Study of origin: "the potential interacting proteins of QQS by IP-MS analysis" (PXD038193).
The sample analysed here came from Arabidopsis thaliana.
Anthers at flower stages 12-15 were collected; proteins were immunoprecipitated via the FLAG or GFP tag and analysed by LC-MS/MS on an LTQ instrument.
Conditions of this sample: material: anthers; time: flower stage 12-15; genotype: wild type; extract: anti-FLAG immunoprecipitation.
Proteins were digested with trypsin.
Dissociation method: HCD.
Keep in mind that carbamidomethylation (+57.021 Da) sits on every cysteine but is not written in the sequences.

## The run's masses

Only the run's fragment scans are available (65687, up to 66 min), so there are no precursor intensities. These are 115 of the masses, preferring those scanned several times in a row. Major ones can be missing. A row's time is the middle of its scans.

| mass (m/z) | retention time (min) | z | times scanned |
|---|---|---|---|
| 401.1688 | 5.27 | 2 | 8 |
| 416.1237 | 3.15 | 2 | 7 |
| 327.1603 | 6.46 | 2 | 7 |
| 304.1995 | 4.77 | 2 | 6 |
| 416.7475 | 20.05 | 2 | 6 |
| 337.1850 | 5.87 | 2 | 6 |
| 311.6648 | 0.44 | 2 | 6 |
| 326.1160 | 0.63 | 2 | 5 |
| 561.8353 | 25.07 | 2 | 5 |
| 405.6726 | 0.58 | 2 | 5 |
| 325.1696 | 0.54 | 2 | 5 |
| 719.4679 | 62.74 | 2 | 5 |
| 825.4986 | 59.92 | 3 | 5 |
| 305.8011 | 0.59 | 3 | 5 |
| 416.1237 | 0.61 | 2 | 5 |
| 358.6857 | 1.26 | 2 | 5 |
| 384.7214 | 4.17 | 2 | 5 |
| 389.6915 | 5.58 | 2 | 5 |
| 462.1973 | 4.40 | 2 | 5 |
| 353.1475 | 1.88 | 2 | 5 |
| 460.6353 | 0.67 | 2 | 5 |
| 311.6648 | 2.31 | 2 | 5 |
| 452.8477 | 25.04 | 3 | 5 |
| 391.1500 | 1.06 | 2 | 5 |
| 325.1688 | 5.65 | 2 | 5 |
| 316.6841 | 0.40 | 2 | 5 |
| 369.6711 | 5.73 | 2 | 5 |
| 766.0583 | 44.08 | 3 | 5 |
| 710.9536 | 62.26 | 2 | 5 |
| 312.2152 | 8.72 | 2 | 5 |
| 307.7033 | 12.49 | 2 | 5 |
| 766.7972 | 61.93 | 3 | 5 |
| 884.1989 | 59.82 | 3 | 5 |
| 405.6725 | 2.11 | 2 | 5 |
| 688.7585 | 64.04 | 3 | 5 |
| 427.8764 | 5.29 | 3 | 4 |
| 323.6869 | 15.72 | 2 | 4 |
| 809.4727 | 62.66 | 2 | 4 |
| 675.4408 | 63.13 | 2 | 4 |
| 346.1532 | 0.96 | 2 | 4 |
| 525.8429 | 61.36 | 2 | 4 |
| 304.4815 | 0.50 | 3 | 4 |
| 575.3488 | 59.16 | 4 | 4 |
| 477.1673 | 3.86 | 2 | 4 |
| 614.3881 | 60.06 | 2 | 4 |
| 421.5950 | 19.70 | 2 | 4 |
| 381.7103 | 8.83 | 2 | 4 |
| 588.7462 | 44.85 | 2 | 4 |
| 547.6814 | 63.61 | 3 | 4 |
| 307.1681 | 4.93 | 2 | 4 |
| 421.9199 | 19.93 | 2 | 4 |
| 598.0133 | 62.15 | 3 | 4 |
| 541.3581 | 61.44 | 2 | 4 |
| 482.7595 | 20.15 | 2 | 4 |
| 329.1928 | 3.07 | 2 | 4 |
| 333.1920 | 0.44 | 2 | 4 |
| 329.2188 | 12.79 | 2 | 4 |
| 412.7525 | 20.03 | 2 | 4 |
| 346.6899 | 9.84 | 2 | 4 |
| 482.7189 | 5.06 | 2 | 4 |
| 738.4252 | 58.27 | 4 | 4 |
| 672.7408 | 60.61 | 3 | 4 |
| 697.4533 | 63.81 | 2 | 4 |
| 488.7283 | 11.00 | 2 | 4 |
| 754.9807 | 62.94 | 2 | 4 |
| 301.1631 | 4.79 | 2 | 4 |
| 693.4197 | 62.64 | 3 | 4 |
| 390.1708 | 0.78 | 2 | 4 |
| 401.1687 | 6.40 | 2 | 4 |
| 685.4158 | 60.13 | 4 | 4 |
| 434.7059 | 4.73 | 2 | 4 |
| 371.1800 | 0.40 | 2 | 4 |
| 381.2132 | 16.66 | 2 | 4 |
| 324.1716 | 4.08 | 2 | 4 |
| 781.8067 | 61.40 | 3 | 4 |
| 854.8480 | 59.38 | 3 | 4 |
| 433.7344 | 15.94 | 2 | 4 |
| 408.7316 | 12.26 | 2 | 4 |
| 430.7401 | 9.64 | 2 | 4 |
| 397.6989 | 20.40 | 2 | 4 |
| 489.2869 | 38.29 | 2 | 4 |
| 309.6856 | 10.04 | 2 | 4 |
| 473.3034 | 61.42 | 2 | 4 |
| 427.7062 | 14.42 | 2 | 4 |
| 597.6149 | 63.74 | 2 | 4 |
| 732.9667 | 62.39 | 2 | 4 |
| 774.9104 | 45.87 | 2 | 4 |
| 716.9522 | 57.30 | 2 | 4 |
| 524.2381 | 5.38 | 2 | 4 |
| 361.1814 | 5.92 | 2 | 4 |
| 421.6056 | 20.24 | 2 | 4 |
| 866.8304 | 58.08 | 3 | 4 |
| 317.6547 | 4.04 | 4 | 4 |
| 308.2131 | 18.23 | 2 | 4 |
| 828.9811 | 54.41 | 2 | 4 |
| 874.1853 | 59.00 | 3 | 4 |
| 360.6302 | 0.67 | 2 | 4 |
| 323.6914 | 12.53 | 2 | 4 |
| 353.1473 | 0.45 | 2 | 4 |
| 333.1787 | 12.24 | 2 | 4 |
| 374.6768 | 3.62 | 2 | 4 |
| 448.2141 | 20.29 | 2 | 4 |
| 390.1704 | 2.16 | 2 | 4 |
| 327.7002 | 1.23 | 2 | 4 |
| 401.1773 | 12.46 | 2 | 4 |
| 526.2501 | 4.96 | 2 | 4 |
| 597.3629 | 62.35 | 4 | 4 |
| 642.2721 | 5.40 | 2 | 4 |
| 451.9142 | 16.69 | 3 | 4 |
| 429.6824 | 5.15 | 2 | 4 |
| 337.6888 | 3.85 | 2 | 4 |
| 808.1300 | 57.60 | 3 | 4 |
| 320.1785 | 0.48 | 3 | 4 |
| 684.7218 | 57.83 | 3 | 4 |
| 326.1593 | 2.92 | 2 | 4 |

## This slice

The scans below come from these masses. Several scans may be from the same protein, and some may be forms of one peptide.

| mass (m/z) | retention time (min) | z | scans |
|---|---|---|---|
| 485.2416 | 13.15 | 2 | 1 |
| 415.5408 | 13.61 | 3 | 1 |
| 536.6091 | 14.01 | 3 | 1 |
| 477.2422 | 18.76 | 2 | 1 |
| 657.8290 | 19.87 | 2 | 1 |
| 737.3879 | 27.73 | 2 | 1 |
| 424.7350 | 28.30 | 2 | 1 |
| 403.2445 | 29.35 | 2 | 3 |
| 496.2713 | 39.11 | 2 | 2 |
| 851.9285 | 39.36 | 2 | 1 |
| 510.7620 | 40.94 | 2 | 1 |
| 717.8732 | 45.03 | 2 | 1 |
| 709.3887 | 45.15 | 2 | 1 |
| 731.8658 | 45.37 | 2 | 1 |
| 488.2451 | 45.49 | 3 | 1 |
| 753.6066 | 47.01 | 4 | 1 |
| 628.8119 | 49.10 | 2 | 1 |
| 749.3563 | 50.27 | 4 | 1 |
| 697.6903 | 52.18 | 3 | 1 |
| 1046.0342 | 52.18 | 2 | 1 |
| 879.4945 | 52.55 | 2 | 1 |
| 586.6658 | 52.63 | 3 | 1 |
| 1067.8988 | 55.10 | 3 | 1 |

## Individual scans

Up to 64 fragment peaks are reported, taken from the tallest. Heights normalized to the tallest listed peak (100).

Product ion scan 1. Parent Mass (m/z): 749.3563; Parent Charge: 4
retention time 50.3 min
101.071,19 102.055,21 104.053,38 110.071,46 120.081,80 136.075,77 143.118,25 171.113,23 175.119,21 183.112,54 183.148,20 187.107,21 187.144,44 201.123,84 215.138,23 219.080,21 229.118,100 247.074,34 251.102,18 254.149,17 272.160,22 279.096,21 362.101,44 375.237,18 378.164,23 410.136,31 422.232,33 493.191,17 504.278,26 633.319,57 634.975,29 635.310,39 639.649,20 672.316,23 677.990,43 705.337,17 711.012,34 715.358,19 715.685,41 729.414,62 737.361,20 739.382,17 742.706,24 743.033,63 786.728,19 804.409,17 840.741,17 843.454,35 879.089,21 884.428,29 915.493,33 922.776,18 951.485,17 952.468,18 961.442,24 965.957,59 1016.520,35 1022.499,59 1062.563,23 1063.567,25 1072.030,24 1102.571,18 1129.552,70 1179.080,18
Peak annotations: 175.119 y1 +R, 375.237 y3 +TV, 504.278 y4 +E, 633.319 y5 +E, 843.454 y7 +PI, 422.232 y7²⁺, 1102.571 y10 +AST, 804.409 y14²⁺, 884.428 y15²⁺ +C, 965.957 y16²⁺ +Y, 1022.499 y17²⁺ +L, 1072.030 y18²⁺ +V, 1129.552 y19²⁺ +D, 1179.080 y20²⁺ +V, 840.741 y21³⁺ +Y, 879.089 y22³⁺ +D, 922.776 y23³⁺ +M, 229.118 b2 +LD, 201.123 a2, 219.080 internal DM-CO, 247.074 internal DM, 251.102 internal DY-CO, 279.096 internal DY, 362.101 internal DMD, 378.164 internal DYV, 410.136 internal MDY, 493.191 internal DYVD, 102.055 imm. E, 104.053 imm. M, 110.071 imm. H, 136.075 imm. Y
Peptide: LDMDYVDVLYCHRPDASTPIEETVR (0.99)
From: Probable voltage-gated potassium channel subunit beta (KAB1, O23016)

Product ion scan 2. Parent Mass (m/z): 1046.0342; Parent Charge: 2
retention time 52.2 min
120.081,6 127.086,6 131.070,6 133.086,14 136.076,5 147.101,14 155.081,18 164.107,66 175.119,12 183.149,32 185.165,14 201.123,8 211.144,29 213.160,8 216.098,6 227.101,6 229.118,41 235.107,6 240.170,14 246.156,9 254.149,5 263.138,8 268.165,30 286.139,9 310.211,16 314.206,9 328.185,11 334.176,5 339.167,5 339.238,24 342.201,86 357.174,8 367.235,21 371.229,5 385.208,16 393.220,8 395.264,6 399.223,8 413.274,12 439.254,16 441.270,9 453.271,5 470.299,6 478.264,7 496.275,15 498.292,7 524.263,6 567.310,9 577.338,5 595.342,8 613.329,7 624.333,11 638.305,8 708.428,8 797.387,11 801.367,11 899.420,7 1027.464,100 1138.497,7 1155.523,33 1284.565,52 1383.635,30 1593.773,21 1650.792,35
Peak annotations: 175.119 y1 +R, 246.156 y2 +A, 393.220 y3 +F, 524.263 y4 +M, 638.305 y5 +N, 801.367 y6 +Y, 1027.464 y8 +PE, 1155.523 y9 +Q, 1284.565 y10 +E, 1383.635 y11 +V, 1593.773 y13 +PI, 797.387 y13²⁺, 1650.792 y14 +G, 229.118 b2 +LD, 342.201 b3 +L, 441.270 b4 +V, 498.292 b5 +G, 595.342 b6 +P, 708.428 b7 +I, 1138.497 y9-NH3, 577.338 b6-H2O, 201.123 a2, 314.206 a3, 413.274 a4, 470.299 a5, 127.086 internal GP-CO, 155.081 internal GP, 183.149 internal PI-CO, 185.165 internal LV-CO, 211.144 internal PI, 213.160 internal LV, 227.101 internal PE, 254.149 internal VGP, 268.165 internal GPI, 310.211 internal PIV, 328.185 internal DLV, 339.167 internal VEQ-H2O, 357.174 internal VEQ, 367.235 internal LVGP, 385.208 internal DLVG, 439.254 internal PIVE, 567.310 internal PIVEQ, 120.081 imm. F, 136.076 imm. Y
Peptide: LDLVGPIVEQPEYNMFAR (0.99)
From: Probable voltage-gated potassium channel subunit beta (KAB1, O23016)

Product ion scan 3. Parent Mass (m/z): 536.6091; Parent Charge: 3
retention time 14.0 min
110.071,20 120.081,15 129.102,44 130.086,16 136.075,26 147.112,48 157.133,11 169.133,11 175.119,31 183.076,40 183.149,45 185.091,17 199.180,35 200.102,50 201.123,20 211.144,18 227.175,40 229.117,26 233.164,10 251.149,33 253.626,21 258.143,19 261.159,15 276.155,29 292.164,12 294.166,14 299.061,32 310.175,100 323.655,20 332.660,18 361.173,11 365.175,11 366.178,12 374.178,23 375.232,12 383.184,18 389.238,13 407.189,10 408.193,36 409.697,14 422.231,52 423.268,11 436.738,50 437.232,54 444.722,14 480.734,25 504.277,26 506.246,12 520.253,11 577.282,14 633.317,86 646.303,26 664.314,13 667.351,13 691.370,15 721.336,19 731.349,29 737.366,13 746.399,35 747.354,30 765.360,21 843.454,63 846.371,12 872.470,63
Relative to scan 1, the neutral mass is about 1386.59 Da lighter. Shared peaks include that scan's y1, y3, y4, y5, y7 and y7²⁺.
Peak annotations: 175.119 y1 +R, 375.232 y3 +TV, 504.277 y4 +E, 633.317 y5 +E, 746.399 y6 +I, 843.454 y7 +P, 422.231 y7²⁺, 294.166 b2 +HR, 506.246 b4 +PD, 253.626 b4²⁺, 577.282 b5 +A, 664.314 b6 +S, 332.660 b6²⁺, 765.360 b7 +T, 383.184 b7²⁺, 276.155 b2-H2O, 646.303 b6-H2O, 323.655 b6-H2O²⁺, 747.354 b7-H2O, 374.178 b7-H2O²⁺, 737.366 a7, 110.071 imm. H
Peptide: HRPDASTPIEETVR (0.99)
From: Probable voltage-gated potassium channel subunit beta (KAB1, O23016)

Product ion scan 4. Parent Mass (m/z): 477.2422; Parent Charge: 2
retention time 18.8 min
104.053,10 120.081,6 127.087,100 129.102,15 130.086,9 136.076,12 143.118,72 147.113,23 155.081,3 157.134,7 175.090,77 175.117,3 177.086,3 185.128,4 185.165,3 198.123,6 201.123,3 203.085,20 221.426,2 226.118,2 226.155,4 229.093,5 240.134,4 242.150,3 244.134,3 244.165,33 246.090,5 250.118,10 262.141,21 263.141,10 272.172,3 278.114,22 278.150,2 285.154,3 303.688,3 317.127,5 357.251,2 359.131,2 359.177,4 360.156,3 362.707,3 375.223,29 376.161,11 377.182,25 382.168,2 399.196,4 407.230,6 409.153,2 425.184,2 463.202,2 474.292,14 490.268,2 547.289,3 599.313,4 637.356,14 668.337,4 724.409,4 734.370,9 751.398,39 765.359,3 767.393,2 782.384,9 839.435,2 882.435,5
Peak annotations: 147.113 y1 +K, 262.141 y2 +D, 375.223 y3 +I, 474.292 y4 +V, 637.356 y5 +Y, 751.398 y6 +N, 882.435 y7 +M, 203.085 b2 +AM, 317.127 b3 +N, 129.102 y1-H2O, 130.086 y1-NH3, 734.370 y6-NH3, 175.090 a2, 377.182 internal NYV, 409.153 internal MNY, 490.268 internal NYVI, 104.053 imm. M, 136.076 imm. Y
Peptide: AMNYVIDK (0.99)
From: Probable voltage-gated potassium channel subunit beta (KAB1, O23016)

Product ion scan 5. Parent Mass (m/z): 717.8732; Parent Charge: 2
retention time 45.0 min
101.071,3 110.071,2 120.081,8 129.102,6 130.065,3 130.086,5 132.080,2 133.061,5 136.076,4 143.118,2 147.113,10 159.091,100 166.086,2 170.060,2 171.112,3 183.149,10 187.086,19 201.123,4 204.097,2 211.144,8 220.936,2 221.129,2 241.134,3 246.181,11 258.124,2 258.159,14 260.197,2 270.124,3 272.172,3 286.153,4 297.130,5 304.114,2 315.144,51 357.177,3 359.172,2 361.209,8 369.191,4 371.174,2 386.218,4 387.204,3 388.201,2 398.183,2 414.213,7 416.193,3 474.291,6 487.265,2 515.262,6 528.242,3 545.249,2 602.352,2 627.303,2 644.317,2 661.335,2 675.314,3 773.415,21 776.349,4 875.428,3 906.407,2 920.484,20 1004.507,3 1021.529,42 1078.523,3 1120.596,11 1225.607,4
Peak annotations: 147.113 y1 +K, 246.181 y2 +V, 361.209 y3 +D, 474.291 y4 +L, 602.352 y5 +Q, 773.415 y7 +GN, 920.484 y8 +F, 1021.529 y9 +T, 1120.596 y10 +V, 315.144 b3 +GAW, 414.213 b4 +V, 515.262 b5 +T, 129.102 y1-H2O, 130.086 y1-NH3, 1004.507 y9-NH3, 644.317 b6-H2O, 101.071 a2, 386.218 a4, 487.265 a5, 201.123 internal VT, 258.124 internal AW, 258.159 internal WV-CO, 286.153 internal WV, 357.177 internal QLD, 369.191 internal WVT-H2O, 387.204 internal WVT, 120.081 imm. F, 159.091 imm. W
Peptide: GAWVTFGNQLDVK (0.99)
From: Probable voltage-gated potassium channel subunit beta (KAB1, O23016)

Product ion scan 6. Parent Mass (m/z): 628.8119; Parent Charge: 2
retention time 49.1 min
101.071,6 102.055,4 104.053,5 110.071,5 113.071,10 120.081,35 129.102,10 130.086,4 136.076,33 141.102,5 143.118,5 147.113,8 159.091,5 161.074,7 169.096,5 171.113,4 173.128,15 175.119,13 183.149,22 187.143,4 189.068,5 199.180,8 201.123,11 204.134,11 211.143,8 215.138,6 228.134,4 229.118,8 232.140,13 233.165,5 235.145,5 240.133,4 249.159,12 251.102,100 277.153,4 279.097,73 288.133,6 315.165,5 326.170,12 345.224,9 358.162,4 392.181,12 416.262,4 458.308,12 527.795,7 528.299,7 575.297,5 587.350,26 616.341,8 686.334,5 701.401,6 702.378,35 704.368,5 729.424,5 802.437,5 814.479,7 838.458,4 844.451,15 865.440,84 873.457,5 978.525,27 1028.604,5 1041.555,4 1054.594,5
Peak annotations: 175.119 y1 +R, 232.140 y2 +G, 345.224 y3 +L, 458.308 y4 +L, 587.350 y5 +E, 702.378 y6 +D, 865.440 y7 +Y, 978.525 y8 +I, 279.097 b2 +DY, 392.181 b3 +I, 251.102 a2, 143.118 internal LG-CO, 171.113 internal LG, 249.159 internal YI-CO, 277.153 internal YI, 358.162 internal DEL, 102.055 imm. E, 136.076 imm. Y
Peptide: DYIYDELLGR (0.99)
From: Eukaryotic translation initiation factor 2 subunit beta (EIF2B, Q41969)

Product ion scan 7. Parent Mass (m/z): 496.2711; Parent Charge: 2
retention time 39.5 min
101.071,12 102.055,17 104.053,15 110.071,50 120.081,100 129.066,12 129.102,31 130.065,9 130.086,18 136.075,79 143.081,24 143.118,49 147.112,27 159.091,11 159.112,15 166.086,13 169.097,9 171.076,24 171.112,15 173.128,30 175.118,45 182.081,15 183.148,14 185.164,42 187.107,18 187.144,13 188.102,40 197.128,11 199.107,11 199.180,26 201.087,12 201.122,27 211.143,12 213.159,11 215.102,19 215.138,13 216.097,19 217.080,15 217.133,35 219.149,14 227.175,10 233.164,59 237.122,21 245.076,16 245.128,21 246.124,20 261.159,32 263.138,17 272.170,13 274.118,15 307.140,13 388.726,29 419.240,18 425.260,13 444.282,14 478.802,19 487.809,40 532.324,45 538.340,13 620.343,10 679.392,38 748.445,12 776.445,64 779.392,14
Peak annotations: 175.118 y1 +R, 272.170 y2 +P, 419.240 y3 +F, 532.324 y4 +L, 679.392 y5 +F, 776.445 y6 +P, 388.726 y6²⁺, 216.097 b2 +NT, 188.102 a2, 120.081 imm. F
Peptide: NTPFLFPR (0.99)
From: glucan endo-1,3-beta-D-glucosidase (At5g15870, Q9LFT3)

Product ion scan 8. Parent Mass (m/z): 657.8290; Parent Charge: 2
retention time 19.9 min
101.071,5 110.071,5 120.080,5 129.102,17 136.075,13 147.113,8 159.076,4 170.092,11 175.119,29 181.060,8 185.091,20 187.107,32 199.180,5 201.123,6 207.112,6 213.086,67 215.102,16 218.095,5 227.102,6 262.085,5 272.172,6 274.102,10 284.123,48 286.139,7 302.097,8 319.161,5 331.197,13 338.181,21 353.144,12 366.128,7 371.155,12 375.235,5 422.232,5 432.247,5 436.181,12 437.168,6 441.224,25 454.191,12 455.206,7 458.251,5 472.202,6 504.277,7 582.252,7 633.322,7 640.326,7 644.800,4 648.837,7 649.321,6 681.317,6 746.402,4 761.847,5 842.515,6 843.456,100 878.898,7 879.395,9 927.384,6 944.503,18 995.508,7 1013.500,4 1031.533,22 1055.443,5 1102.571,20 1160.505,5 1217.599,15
Compared with scan 3, the neutral mass is about 293.16 Da lighter. Recurring here: scan 3's y1, y3, y4, y5, y6, y7 and y7²⁺. Shifted by that mass: that scan's b4 to 213.086 (b2 here), b5 to 284.123 (b3 here), b6 to 371.155 (b4 here), b7 to 472.202 (b5 here).
Peak annotations: 175.119 y1 +R, 375.235 y3 +TV, 504.277 y4 +E, 633.322 y5 +E, 746.402 y6 +I, 843.456 y7 +P, 422.232 y7²⁺, 944.503 y8 +T, 1031.533 y9 +S, 1102.571 y10 +A, 1217.599 y11 +D, 213.086 b2 +PD, 284.123 b3 +A, 371.155 b4 +S, 472.202 b5 +T, 353.144 b4-H2O, 454.191 b5-H2O, 185.091 a2, 649.321 p-NH3²⁺, 159.076 internal AS, 201.123 internal TV, 274.102 internal DAS, 286.139 internal STP
Peptide: PDASTPIEETVR (0.99)
From: Probable voltage-gated potassium channel subunit beta (KAB1, O23016)

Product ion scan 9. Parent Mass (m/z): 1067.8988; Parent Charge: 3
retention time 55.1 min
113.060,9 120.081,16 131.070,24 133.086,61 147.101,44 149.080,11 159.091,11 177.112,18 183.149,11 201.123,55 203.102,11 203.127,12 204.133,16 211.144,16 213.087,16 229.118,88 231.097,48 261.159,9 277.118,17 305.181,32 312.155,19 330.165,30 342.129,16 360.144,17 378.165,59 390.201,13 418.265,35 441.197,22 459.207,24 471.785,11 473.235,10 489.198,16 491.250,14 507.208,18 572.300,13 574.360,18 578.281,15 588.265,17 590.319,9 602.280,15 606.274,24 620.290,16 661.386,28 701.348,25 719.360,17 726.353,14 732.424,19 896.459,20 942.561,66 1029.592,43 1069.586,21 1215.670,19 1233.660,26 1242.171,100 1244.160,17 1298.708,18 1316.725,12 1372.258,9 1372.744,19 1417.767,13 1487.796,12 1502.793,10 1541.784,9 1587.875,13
Peak annotations: 204.133 y2 +GK, 305.181 y3 +T, 418.265 y4 +L, 574.360 y6 +GV, 661.386 y7 +S, 732.424 y8 +A, 942.561 y10 +PL, 471.785 y10²⁺, 1029.592 y11 +S, 1215.670 y12 +W, 1316.725 y13 +T, 1417.767 y14 +T, 1587.875 y16 +GL, 1242.171 y24²⁺, 1298.708 y25²⁺ +L, 229.118 b2 +VE, 330.165 b3 +T, 459.207 b4 +E, 606.274 b5 +F, 719.360 b6 +L, 1233.660 y24-NH3²⁺, 312.155 b3-H2O, 441.197 b4-H2O, 588.265 b5-H2O, 701.348 b6-H2O, 201.123 a2, 578.281 a5, 183.149 internal LP-CO, 203.102 internal TT, 211.144 internal LP, 213.087 internal ET-H2O, 231.097 internal ET, 261.159 internal FL, 277.118 internal EF, 378.165 internal TEF, 390.201 internal EFL, 491.250 internal TEFL, 507.208 internal ETEF, 726.353 internal PLYTNH, 120.081 imm. F, 159.091 imm. W
Peptide: VETEFLPLYTNHGIGLTTWSPLASGVLTGK (0.99)
From: Probable voltage-gated potassium channel subunit beta (KAB1, O23016)

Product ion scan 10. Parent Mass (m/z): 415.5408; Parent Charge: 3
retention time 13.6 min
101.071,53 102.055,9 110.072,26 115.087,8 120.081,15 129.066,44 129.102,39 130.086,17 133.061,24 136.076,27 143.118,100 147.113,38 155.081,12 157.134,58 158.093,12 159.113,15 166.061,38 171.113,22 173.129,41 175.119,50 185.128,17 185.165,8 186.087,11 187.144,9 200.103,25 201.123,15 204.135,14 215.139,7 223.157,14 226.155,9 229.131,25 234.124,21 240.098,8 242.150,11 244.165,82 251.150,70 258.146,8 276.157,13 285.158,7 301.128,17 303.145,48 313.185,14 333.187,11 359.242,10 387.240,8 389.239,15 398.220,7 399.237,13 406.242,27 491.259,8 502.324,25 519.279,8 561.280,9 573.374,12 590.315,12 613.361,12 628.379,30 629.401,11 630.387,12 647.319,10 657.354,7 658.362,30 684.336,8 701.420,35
Peak annotations: 175.119 y1 +R, 333.187 y3 +TG, 561.280 y5 +PM, 285.158 b5²⁺, 684.336 b6 +D, 158.093 y1-NH3
Peptide: DTRPVDPMTGR (0.35); none of these (0.65)
From: Small ribosomal subunit protein bS16m/bS16c (RPS16-2, Q9LTS6), if the peptide is right

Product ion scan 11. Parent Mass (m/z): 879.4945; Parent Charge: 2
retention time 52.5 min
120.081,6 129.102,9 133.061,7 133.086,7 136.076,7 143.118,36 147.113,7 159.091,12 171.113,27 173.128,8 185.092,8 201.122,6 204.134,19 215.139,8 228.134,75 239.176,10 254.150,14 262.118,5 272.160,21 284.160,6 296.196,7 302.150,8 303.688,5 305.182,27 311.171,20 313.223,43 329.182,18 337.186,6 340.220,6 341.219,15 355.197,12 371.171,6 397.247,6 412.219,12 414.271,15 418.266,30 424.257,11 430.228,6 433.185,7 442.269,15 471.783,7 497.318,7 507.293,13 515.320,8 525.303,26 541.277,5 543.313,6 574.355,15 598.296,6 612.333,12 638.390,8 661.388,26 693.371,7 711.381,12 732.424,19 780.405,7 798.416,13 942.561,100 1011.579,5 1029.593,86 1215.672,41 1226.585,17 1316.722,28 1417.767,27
Against scan 9, the neutral mass is about 1443.70 Da lighter. Recurring here: that scan's y7, y8, y10, y10²⁺, y11, y12, y13 and y14.
Peak annotations: 147.113 y1 +K, 204.134 y2 +G, 305.182 y3 +T, 418.266 y4 +L, 574.355 y6 +GV, 661.388 y7 +S, 732.424 y8 +A, 942.561 y10 +PL, 471.783 y10²⁺, 1029.593 y11 +S, 1215.672 y12 +W, 1316.722 y13 +T, 1417.767 y14 +T, 171.113 b2 +GI, 228.134 b3 +G, 341.219 b4 +L, 442.269 b5 +T, 543.313 b6 +T, 129.102 y1-H2O, 1011.579 y11-H2O, 424.257 b5-H2O, 525.303 b6-H2O, 711.381 b7-H2O, 798.416 b8-H2O, 143.118 a2, 313.223 a4, 414.271 a5, 515.320 a6, 185.092 internal SP, 215.139 internal LT, 254.150 internal GLT-H2O, 272.160 internal GLT, 329.182 internal LASG, 371.171 internal WSP, 159.091 imm. W
Peptide: GIGLTTWSPLASGVLTGK (0.99)
From: Probable voltage-gated potassium channel subunit beta (KAB1, O23016)

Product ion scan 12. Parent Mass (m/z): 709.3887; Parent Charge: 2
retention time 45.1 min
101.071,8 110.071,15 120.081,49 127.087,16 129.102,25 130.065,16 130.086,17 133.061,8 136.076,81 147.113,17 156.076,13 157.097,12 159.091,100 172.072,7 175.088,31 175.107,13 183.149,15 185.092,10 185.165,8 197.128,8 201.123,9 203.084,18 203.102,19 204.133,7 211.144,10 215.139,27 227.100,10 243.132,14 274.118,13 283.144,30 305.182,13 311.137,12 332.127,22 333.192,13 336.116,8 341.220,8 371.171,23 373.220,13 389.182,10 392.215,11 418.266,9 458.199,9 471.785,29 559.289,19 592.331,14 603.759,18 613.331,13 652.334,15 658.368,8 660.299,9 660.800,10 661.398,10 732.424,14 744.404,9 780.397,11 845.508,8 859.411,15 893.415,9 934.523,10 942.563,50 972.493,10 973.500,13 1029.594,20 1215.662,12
Compared with scan 11, the neutral mass is about 340.21 Da lighter. The peaks in common include that scan's y1, y2, y3, y4, y8, y10, y10²⁺ and y11. Shifted by that mass: scan 11's b6 to 203.102 (b2 here).
Peak annotations: 147.113 y1 +K, 204.133 y2 +G, 305.182 y3 +T, 418.266 y4 +L, 732.424 y8, 845.508 y9 +L, 942.563 y10 +P, 471.785 y10²⁺, 1029.594 y11 +S, 203.102 b2 +TT, 389.182 b3 +W, 129.102 y1-H2O, 130.086 y1-NH3, 185.092 b2-H2O, 371.171 b3-H2O, 458.199 b4-H2O, 175.107 a2, 159.091 imm. W
Peptide: TTWSPLASGVLTGK (0.99)
From: Probable voltage-gated potassium channel subunit beta (KAB1, O23016)

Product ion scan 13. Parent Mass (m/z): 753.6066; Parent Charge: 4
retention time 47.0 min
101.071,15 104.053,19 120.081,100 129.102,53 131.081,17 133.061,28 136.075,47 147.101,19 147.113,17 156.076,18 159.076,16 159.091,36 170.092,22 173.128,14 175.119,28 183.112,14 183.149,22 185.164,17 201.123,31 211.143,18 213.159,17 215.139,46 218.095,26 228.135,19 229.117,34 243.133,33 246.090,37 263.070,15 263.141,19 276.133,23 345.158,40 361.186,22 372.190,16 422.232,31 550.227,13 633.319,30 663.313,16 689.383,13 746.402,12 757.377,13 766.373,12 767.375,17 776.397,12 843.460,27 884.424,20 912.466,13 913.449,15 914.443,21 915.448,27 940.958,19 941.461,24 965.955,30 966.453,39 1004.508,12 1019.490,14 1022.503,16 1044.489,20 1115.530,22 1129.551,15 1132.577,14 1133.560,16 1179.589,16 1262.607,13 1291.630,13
Peak annotations: 175.119 y1 +R, 633.319 y5, 746.402 y6 +I, 843.460 y7 +P, 422.232 y7²⁺, 884.424 y15²⁺, 965.955 y16²⁺ +Y, 1022.503 y17²⁺ +L, 1129.551 y19²⁺ +DV, 229.117 b2 +LD, 201.123 a2, 104.053 imm. M, 136.075 imm. Y, 966.453 y16²⁺ iso1
Peptide: LDM[Oxidation]DYVDVLYCHRPDASTPIEETVR at M+1 (0.90)
From: Probable voltage-gated potassium channel subunit beta (KAB1, O23016)

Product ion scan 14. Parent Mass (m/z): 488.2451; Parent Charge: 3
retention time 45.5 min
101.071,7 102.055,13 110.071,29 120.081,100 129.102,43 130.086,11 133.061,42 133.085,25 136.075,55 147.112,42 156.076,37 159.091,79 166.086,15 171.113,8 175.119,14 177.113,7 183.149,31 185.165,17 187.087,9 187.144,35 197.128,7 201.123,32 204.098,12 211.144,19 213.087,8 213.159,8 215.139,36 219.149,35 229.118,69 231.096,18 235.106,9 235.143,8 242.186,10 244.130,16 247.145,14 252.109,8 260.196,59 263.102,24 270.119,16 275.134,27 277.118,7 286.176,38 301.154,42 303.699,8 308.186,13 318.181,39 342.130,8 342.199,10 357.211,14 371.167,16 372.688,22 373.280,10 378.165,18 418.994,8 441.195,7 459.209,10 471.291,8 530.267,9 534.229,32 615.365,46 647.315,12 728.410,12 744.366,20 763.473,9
Relative to scan 9, this peptide measures about 1738.96 Da lighter. Shared peaks include scan 9's b2 and b4. Shifted by that mass, divided by the ion's charge: scan 9's y24²⁺ to 372.688 (y6²⁺ here).
Peak annotations: 156.076 y1 +H, 270.119 y2 +N, 371.167 y3 +T, 534.229 y4 +Y, 647.315 y5 +L, 744.366 y6 +P, 372.688 y6²⁺, 229.118 b2 +VE, 459.209 b4 +TE, 252.109 y2-H2O, 441.195 b4-H2O, 201.123 a2, 378.165 internal TEF, 102.055 imm. E, 110.071 imm. H, 120.081 imm. F, 136.075 imm. Y
Peptide: VETEFLPLYTNH (0.99)
From: Probable voltage-gated potassium channel subunit beta (KAB1, O23016)

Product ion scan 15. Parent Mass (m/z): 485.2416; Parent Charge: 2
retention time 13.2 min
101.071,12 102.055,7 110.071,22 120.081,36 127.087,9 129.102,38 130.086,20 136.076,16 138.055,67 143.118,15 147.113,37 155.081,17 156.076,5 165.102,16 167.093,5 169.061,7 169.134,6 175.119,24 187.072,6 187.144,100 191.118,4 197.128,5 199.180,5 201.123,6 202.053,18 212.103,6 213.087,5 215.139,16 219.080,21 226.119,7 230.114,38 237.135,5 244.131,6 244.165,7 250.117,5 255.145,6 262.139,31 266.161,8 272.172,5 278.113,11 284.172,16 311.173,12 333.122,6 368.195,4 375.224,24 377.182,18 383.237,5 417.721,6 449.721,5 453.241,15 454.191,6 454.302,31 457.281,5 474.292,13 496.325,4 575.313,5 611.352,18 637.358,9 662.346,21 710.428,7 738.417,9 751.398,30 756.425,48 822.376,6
Against scan 4, this peptide measures about 16.00 Da heavier. Recurring here: scan 4's y1, y2, y3, y4, y5 and y6. Moved by the same mass: that scan's b2 to 219.080, b3 to 333.122.
Peak annotations: 147.113 y1 +K, 262.139 y2 +D, 375.224 y3 +I, 474.292 y4 +V, 637.358 y5 +Y, 751.398 y6 +N, 449.721 y7²⁺ +M[Oxidation], 219.080 b2 +AM[Oxidation], 333.122 b3 +N, 129.102 y1-H2O, 130.086 y1-NH3, 244.131 y2-H2O, 417.721 y7-CH4SO²⁺, 155.081 b2-CH4SO, 453.241 p-CH4SO²⁺, 377.182 internal NYV, 136.076 imm. Y
Peptide: AM[Oxidation]NYVIDK (0.99)
From: Probable voltage-gated potassium channel subunit beta (KAB1, O23016)

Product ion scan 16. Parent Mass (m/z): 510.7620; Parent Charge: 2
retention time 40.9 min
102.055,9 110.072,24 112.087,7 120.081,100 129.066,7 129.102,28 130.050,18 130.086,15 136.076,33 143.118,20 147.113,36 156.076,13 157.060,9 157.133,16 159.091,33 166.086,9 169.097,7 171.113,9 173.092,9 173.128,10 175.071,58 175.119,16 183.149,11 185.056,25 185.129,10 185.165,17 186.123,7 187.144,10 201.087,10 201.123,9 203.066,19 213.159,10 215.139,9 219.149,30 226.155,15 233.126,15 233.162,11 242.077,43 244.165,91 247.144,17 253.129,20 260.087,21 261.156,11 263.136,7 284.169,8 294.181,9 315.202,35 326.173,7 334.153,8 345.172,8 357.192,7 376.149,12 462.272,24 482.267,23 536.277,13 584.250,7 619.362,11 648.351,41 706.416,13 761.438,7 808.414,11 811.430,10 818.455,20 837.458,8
Peak annotations: 147.113 y1 +K, 244.165 y2 +P, 315.202 y3 +A, 462.272 y4 +F, 648.351 y5 +W, 761.438 y6 +L, 818.455 y7 +G, 203.066 b2 +DS, 260.087 b3 +G, 129.102 y1-H2O, 130.086 y1-NH3, 226.155 y2-H2O, 185.056 b2-H2O, 242.077 b3-H2O, 175.071 a2, 143.118 internal GL-CO, 169.097 internal AP, 171.113 internal GL, 334.153 internal WF, 357.192 internal GLW, 120.081 imm. F, 159.091 imm. W
Peptide: DSGLWFAPK (0.99)
From: glucan endo-1,3-beta-D-glucosidase (At5g15870, Q9LFT3)

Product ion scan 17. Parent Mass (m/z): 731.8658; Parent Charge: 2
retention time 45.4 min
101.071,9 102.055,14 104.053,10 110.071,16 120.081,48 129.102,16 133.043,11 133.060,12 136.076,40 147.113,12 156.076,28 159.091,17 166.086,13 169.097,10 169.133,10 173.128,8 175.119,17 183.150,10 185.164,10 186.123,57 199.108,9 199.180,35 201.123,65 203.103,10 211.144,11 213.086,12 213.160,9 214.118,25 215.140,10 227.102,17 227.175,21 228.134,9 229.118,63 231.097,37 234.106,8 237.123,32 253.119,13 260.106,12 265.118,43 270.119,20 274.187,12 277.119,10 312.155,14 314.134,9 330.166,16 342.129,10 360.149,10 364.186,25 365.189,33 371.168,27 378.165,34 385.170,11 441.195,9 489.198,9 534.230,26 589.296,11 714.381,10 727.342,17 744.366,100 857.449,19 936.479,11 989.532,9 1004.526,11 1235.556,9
Same neutral mass as scan 14, at another charge and at about the same time. Recurring here: that scan's b2, y1, y2, y3, y4 and y6.
Peak annotations: 156.076 y1 +H, 270.119 y2 +N, 371.168 y3 +T, 534.230 y4 +Y, 744.366 y6 +PL, 857.449 y7 +L, 1004.526 y8 +F, 229.118 b2 +VE, 330.166 b3 +T, 727.342 y6-NH3, 312.155 b3-H2O, 441.195 b4-H2O, 201.123 a2, 183.150 internal LP-CO, 203.103 internal ET-CO, 211.144 internal LP, 213.086 internal ET-H2O, 231.097 internal ET, 237.123 internal YT-CO, 265.118 internal YT, 277.119 internal EF, 378.165 internal TEF, 589.296 internal PLYTN, 102.055 imm. E, 110.071 imm. H, 120.081 imm. F, 136.076 imm. Y
Peptide: VETEFLPLYTNH (0.99)
From: Probable voltage-gated potassium channel subunit beta (KAB1, O23016)

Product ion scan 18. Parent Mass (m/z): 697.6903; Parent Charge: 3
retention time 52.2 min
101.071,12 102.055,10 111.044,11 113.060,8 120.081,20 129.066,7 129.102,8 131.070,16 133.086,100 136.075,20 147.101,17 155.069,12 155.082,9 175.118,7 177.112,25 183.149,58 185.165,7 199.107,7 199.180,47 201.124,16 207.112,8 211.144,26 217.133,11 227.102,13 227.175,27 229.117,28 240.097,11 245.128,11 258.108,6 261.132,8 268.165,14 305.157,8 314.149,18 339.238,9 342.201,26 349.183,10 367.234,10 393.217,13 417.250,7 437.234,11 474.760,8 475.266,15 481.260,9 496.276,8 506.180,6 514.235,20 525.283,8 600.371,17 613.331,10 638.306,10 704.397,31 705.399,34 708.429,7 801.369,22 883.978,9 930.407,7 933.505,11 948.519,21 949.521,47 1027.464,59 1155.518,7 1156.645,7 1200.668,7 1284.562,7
The same neutral mass as scan 2, in a different charge state and at about the same time. Recurring here: that scan's b3, b7, y1, y5, y6, y8, y9 and y10.
Peak annotations: 175.118 y1 +R, 638.306 y5, 801.369 y6 +Y, 930.407 y7 +E, 1027.464 y8 +P, 514.235 y8²⁺, 1155.518 y9 +Q, 1284.562 y10 +E, 229.117 b2 +LD, 342.201 b3 +L, 708.429 b7, 201.124 a2, 268.165 internal GPI, 367.234 internal LVGP, 101.071 imm. Q, 102.055 imm. E, 120.081 imm. F, 136.075 imm. Y
Peptide: LDLVGPIVEQPEYNMFAR (0.99)
From: Probable voltage-gated potassium channel subunit beta (KAB1, O23016)

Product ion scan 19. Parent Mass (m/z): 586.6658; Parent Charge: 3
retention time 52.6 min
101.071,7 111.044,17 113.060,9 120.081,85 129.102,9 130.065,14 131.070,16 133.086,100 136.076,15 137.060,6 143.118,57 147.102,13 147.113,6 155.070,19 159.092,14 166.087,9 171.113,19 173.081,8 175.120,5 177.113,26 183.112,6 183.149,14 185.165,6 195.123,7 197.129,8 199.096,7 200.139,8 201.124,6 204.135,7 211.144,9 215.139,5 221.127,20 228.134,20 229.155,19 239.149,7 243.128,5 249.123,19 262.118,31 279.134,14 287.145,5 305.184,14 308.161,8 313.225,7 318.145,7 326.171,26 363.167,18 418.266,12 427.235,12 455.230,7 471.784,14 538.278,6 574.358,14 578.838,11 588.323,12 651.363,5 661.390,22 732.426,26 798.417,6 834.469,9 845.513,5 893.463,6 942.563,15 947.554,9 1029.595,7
Same neutral mass as scan 11, at another charge and at about the same time. Shared peaks include that scan's y3, y4, y6, y7, y8, y10, y10²⁺ and y11.
Peak annotations: 147.113 y1 +K, 204.135 y2 +G, 305.184 y3 +T, 418.266 y4 +L, 574.358 y6 +GV, 661.390 y7 +S, 732.426 y8 +A, 845.513 y9 +L, 942.563 y10 +P, 471.784 y10²⁺, 1029.595 y11 +S, 171.113 b2 +GI, 228.134 b3 +G, 129.102 y1-H2O, 201.124 y4-NH3²⁺, 798.417 b8-H2O, 143.118 a2, 200.139 a3, 159.092 imm. W
Peptide: GIGLTTWSPLASGVLTGK (0.99)
From: Probable voltage-gated potassium channel subunit beta (KAB1, O23016)

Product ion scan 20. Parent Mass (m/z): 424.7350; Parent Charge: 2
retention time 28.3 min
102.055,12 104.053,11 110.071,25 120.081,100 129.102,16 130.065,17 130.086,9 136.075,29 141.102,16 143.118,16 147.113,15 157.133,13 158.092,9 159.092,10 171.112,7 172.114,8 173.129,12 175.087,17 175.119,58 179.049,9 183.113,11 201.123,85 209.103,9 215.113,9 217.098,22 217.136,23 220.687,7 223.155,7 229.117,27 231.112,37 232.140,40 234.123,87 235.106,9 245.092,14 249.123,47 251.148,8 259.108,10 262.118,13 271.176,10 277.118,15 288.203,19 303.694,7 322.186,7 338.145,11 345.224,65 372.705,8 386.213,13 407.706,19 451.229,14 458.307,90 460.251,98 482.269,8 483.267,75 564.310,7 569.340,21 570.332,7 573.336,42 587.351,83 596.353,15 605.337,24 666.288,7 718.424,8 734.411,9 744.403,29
Peak annotations: 175.119 y1 +R, 288.203 y2 +L, 458.307 y4 +GI, 587.351 y5 +E, 262.118 b2 +NF, 158.092 y1-NH3, 271.176 y2-NH3, 569.340 y5-H2O, 245.092 b2-NH3, 234.123 a2, 102.055 imm. E, 120.081 imm. F
Peptide: NFEGILR (0.99)
From: Eukaryotic translation initiation factor 2 subunit beta (EIF2B, Q41969)

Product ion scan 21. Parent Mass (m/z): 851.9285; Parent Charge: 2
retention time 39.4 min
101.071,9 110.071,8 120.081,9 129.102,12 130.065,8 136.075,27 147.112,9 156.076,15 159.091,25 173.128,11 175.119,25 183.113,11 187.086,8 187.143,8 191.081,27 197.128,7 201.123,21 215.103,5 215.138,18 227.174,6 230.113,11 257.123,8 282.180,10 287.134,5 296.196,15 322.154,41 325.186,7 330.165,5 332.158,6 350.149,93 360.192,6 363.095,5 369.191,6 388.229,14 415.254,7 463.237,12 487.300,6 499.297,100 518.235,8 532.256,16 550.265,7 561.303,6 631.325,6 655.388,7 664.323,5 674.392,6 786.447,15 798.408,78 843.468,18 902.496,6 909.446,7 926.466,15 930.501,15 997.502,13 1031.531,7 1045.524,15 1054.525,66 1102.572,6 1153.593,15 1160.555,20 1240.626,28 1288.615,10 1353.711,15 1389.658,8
Peak annotations: 175.119 y1 +R, 499.297 y4 +PVQ, 798.408 y7 +PSD, 926.466 y8 +Q, 997.502 y9 +A, 1054.525 y10 +G, 1153.593 y11 +V, 1240.626 y12 +S, 1353.711 y13 +L, 350.149 b2 +YW, 463.237 b3 +L, 550.265 b4 +S, 909.446 y8-NH3, 532.256 b4-H2O, 631.325 b5-H2O, 322.154 a2, 173.128 internal LS-CO, 183.113 internal LS-H2O, 197.128 internal PV, 201.123 internal LS, 257.123 internal GAQ, 325.186 internal PVQ, 101.071 imm. Q, 136.075 imm. Y, 159.091 imm. W
Peptide: YWLSVGAQPSDPVQR (0.99)
From: Small ribosomal subunit protein bS16m/bS16c (RPS16-2, Q9LTS6)

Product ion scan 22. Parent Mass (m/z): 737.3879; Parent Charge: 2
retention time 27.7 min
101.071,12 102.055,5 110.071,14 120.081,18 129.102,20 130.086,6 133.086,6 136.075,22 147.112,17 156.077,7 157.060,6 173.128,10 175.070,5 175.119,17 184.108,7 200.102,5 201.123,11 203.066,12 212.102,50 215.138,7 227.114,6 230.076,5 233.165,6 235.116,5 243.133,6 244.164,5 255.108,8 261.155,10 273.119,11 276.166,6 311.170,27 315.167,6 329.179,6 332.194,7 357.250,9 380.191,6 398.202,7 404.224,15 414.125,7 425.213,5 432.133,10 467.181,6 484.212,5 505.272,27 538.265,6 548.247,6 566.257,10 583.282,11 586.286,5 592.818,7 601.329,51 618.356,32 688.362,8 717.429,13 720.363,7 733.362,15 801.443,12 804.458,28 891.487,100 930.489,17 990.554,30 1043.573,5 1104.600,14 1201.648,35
Peak annotations: 175.119 y1 +R, 276.166 y2 +T, 404.224 y4 +GA, 505.272 y5 +T, 618.356 y6 +I, 717.429 y7 +V, 804.458 y8 +S, 891.487 y9 +S, 990.554 y10 +V, 1104.600 y11 +N, 1201.648 y12 +P, 601.329 y12²⁺, 273.119 b3 +ASN, 484.212 b5 +PN, 583.282 b6 +V, 592.818 y12-NH3²⁺, 255.108 b3-H2O, 566.257 b6-NH3, 157.060 internal SS-H2O, 175.070 internal SS, 184.108 internal NP-CO, 212.102 internal NP, 215.138 internal IT, 311.170 internal PNV, 398.202 internal PNVS, 425.213 internal NPNV
Peptide: ASNPNVSSVITGATR (0.99)
From: Probable voltage-gated potassium channel subunit beta (KAB1, O23016)

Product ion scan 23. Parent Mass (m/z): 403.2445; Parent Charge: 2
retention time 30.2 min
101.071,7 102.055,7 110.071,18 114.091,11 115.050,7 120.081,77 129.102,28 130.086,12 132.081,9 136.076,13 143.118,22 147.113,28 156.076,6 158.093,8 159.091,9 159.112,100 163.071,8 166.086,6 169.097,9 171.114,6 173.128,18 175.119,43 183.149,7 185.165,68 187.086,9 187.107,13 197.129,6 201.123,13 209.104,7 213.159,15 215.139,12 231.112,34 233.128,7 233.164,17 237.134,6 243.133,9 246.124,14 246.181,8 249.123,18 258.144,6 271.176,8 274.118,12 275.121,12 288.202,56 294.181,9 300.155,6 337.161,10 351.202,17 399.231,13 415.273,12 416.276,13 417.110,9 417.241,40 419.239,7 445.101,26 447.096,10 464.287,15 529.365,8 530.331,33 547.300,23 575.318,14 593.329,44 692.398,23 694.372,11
Peak annotations: 147.113 y1 +K, 294.181 y2 +F, 351.202 y3 +G, 464.287 y4 +L, 593.329 y5 +E, 692.398 y6 +V, 213.159 b2 +LV, 129.102 y1-H2O, 130.086 y1-NH3, 575.318 y5-H2O, 185.165 a2, 300.155 internal ELG, 102.055 imm. E, 120.081 imm. F
Peptide: LVELGFK (0.99)
From: Serine hydroxymethyltransferase 3, chloroplastic (SHM3, Q94JQ3)

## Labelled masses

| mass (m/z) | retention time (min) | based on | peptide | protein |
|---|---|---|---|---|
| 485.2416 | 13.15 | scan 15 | AM[Oxidation]NYVIDK | KAB1 |
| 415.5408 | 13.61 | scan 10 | DTRPVDPMTGR (only a guess) | RPS16-2, if the peptide is right |
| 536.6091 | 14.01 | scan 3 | HRPDASTPIEETVR | KAB1 |
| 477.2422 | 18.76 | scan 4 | AMNYVIDK | KAB1 |
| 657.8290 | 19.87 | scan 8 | PDASTPIEETVR | KAB1 |
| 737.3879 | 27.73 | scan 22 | ASNPNVSSVITGATR | KAB1 |
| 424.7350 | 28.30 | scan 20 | NFEGILR | EIF2B |
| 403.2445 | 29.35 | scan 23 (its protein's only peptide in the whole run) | LVELGFK | SHM3 (rests on one peptide) |
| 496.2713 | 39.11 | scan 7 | NTPFLFPR | glucan endo-1,3-beta-D-glucosidase (Q9LFT3) |
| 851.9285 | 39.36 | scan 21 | YWLSVGAQPSDPVQR | RPS16-2 |
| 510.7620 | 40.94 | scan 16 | DSGLWFAPK | glucan endo-1,3-beta-D-glucosidase (Q9LFT3) |
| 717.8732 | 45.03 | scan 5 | GAWVTFGNQLDVK | KAB1 |
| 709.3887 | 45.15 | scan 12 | TTWSPLASGVLTGK | KAB1 |
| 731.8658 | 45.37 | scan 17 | VETEFLPLYTNH | KAB1 |
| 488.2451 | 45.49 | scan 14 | VETEFLPLYTNH | KAB1 |
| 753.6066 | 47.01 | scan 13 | LDM[Oxidation]DYVDVLYCHRPDASTPIEETVR at M+1 | KAB1 |
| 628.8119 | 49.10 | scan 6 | DYIYDELLGR | EIF2B |
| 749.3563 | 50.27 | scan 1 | LDMDYVDVLYCHRPDASTPIEETVR | KAB1 |
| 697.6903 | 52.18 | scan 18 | LDLVGPIVEQPEYNMFAR | KAB1 |
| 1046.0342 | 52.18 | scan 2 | LDLVGPIVEQPEYNMFAR | KAB1 |
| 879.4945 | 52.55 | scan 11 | GIGLTTWSPLASGVLTGK | KAB1 |
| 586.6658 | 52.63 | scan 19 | GIGLTTWSPLASGVLTGK | KAB1 |
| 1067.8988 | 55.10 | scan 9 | VETEFLPLYTNHGIGLTTWSPLASGVLTGK | KAB1 |

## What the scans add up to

- Scans 1, 2, 3, 4, 5, 8, 9, 11, 12, 13, 14, 15, 17, 18, 19 and 22: 11 peptides of Probable voltage-gated potassium channel subunit beta (KAB1, O23016). These scans cover residues 19-31, 111-143, 169-186, 189-218 and 274-288 of its 328 residues.
- Scans 6 and 20: 2 peptides of Eukaryotic translation initiation factor 2 subunit beta (EIF2B, Q41969). These scans cover residues 115-124 and 207-213 of its 268 residues.
- Scans 7 and 16: 2 peptides of glucan endo-1,3-beta-D-glucosidase (At5g15870, Q9LFT3). These scans cover residues 52-59 and 614-622 of its 745 residues.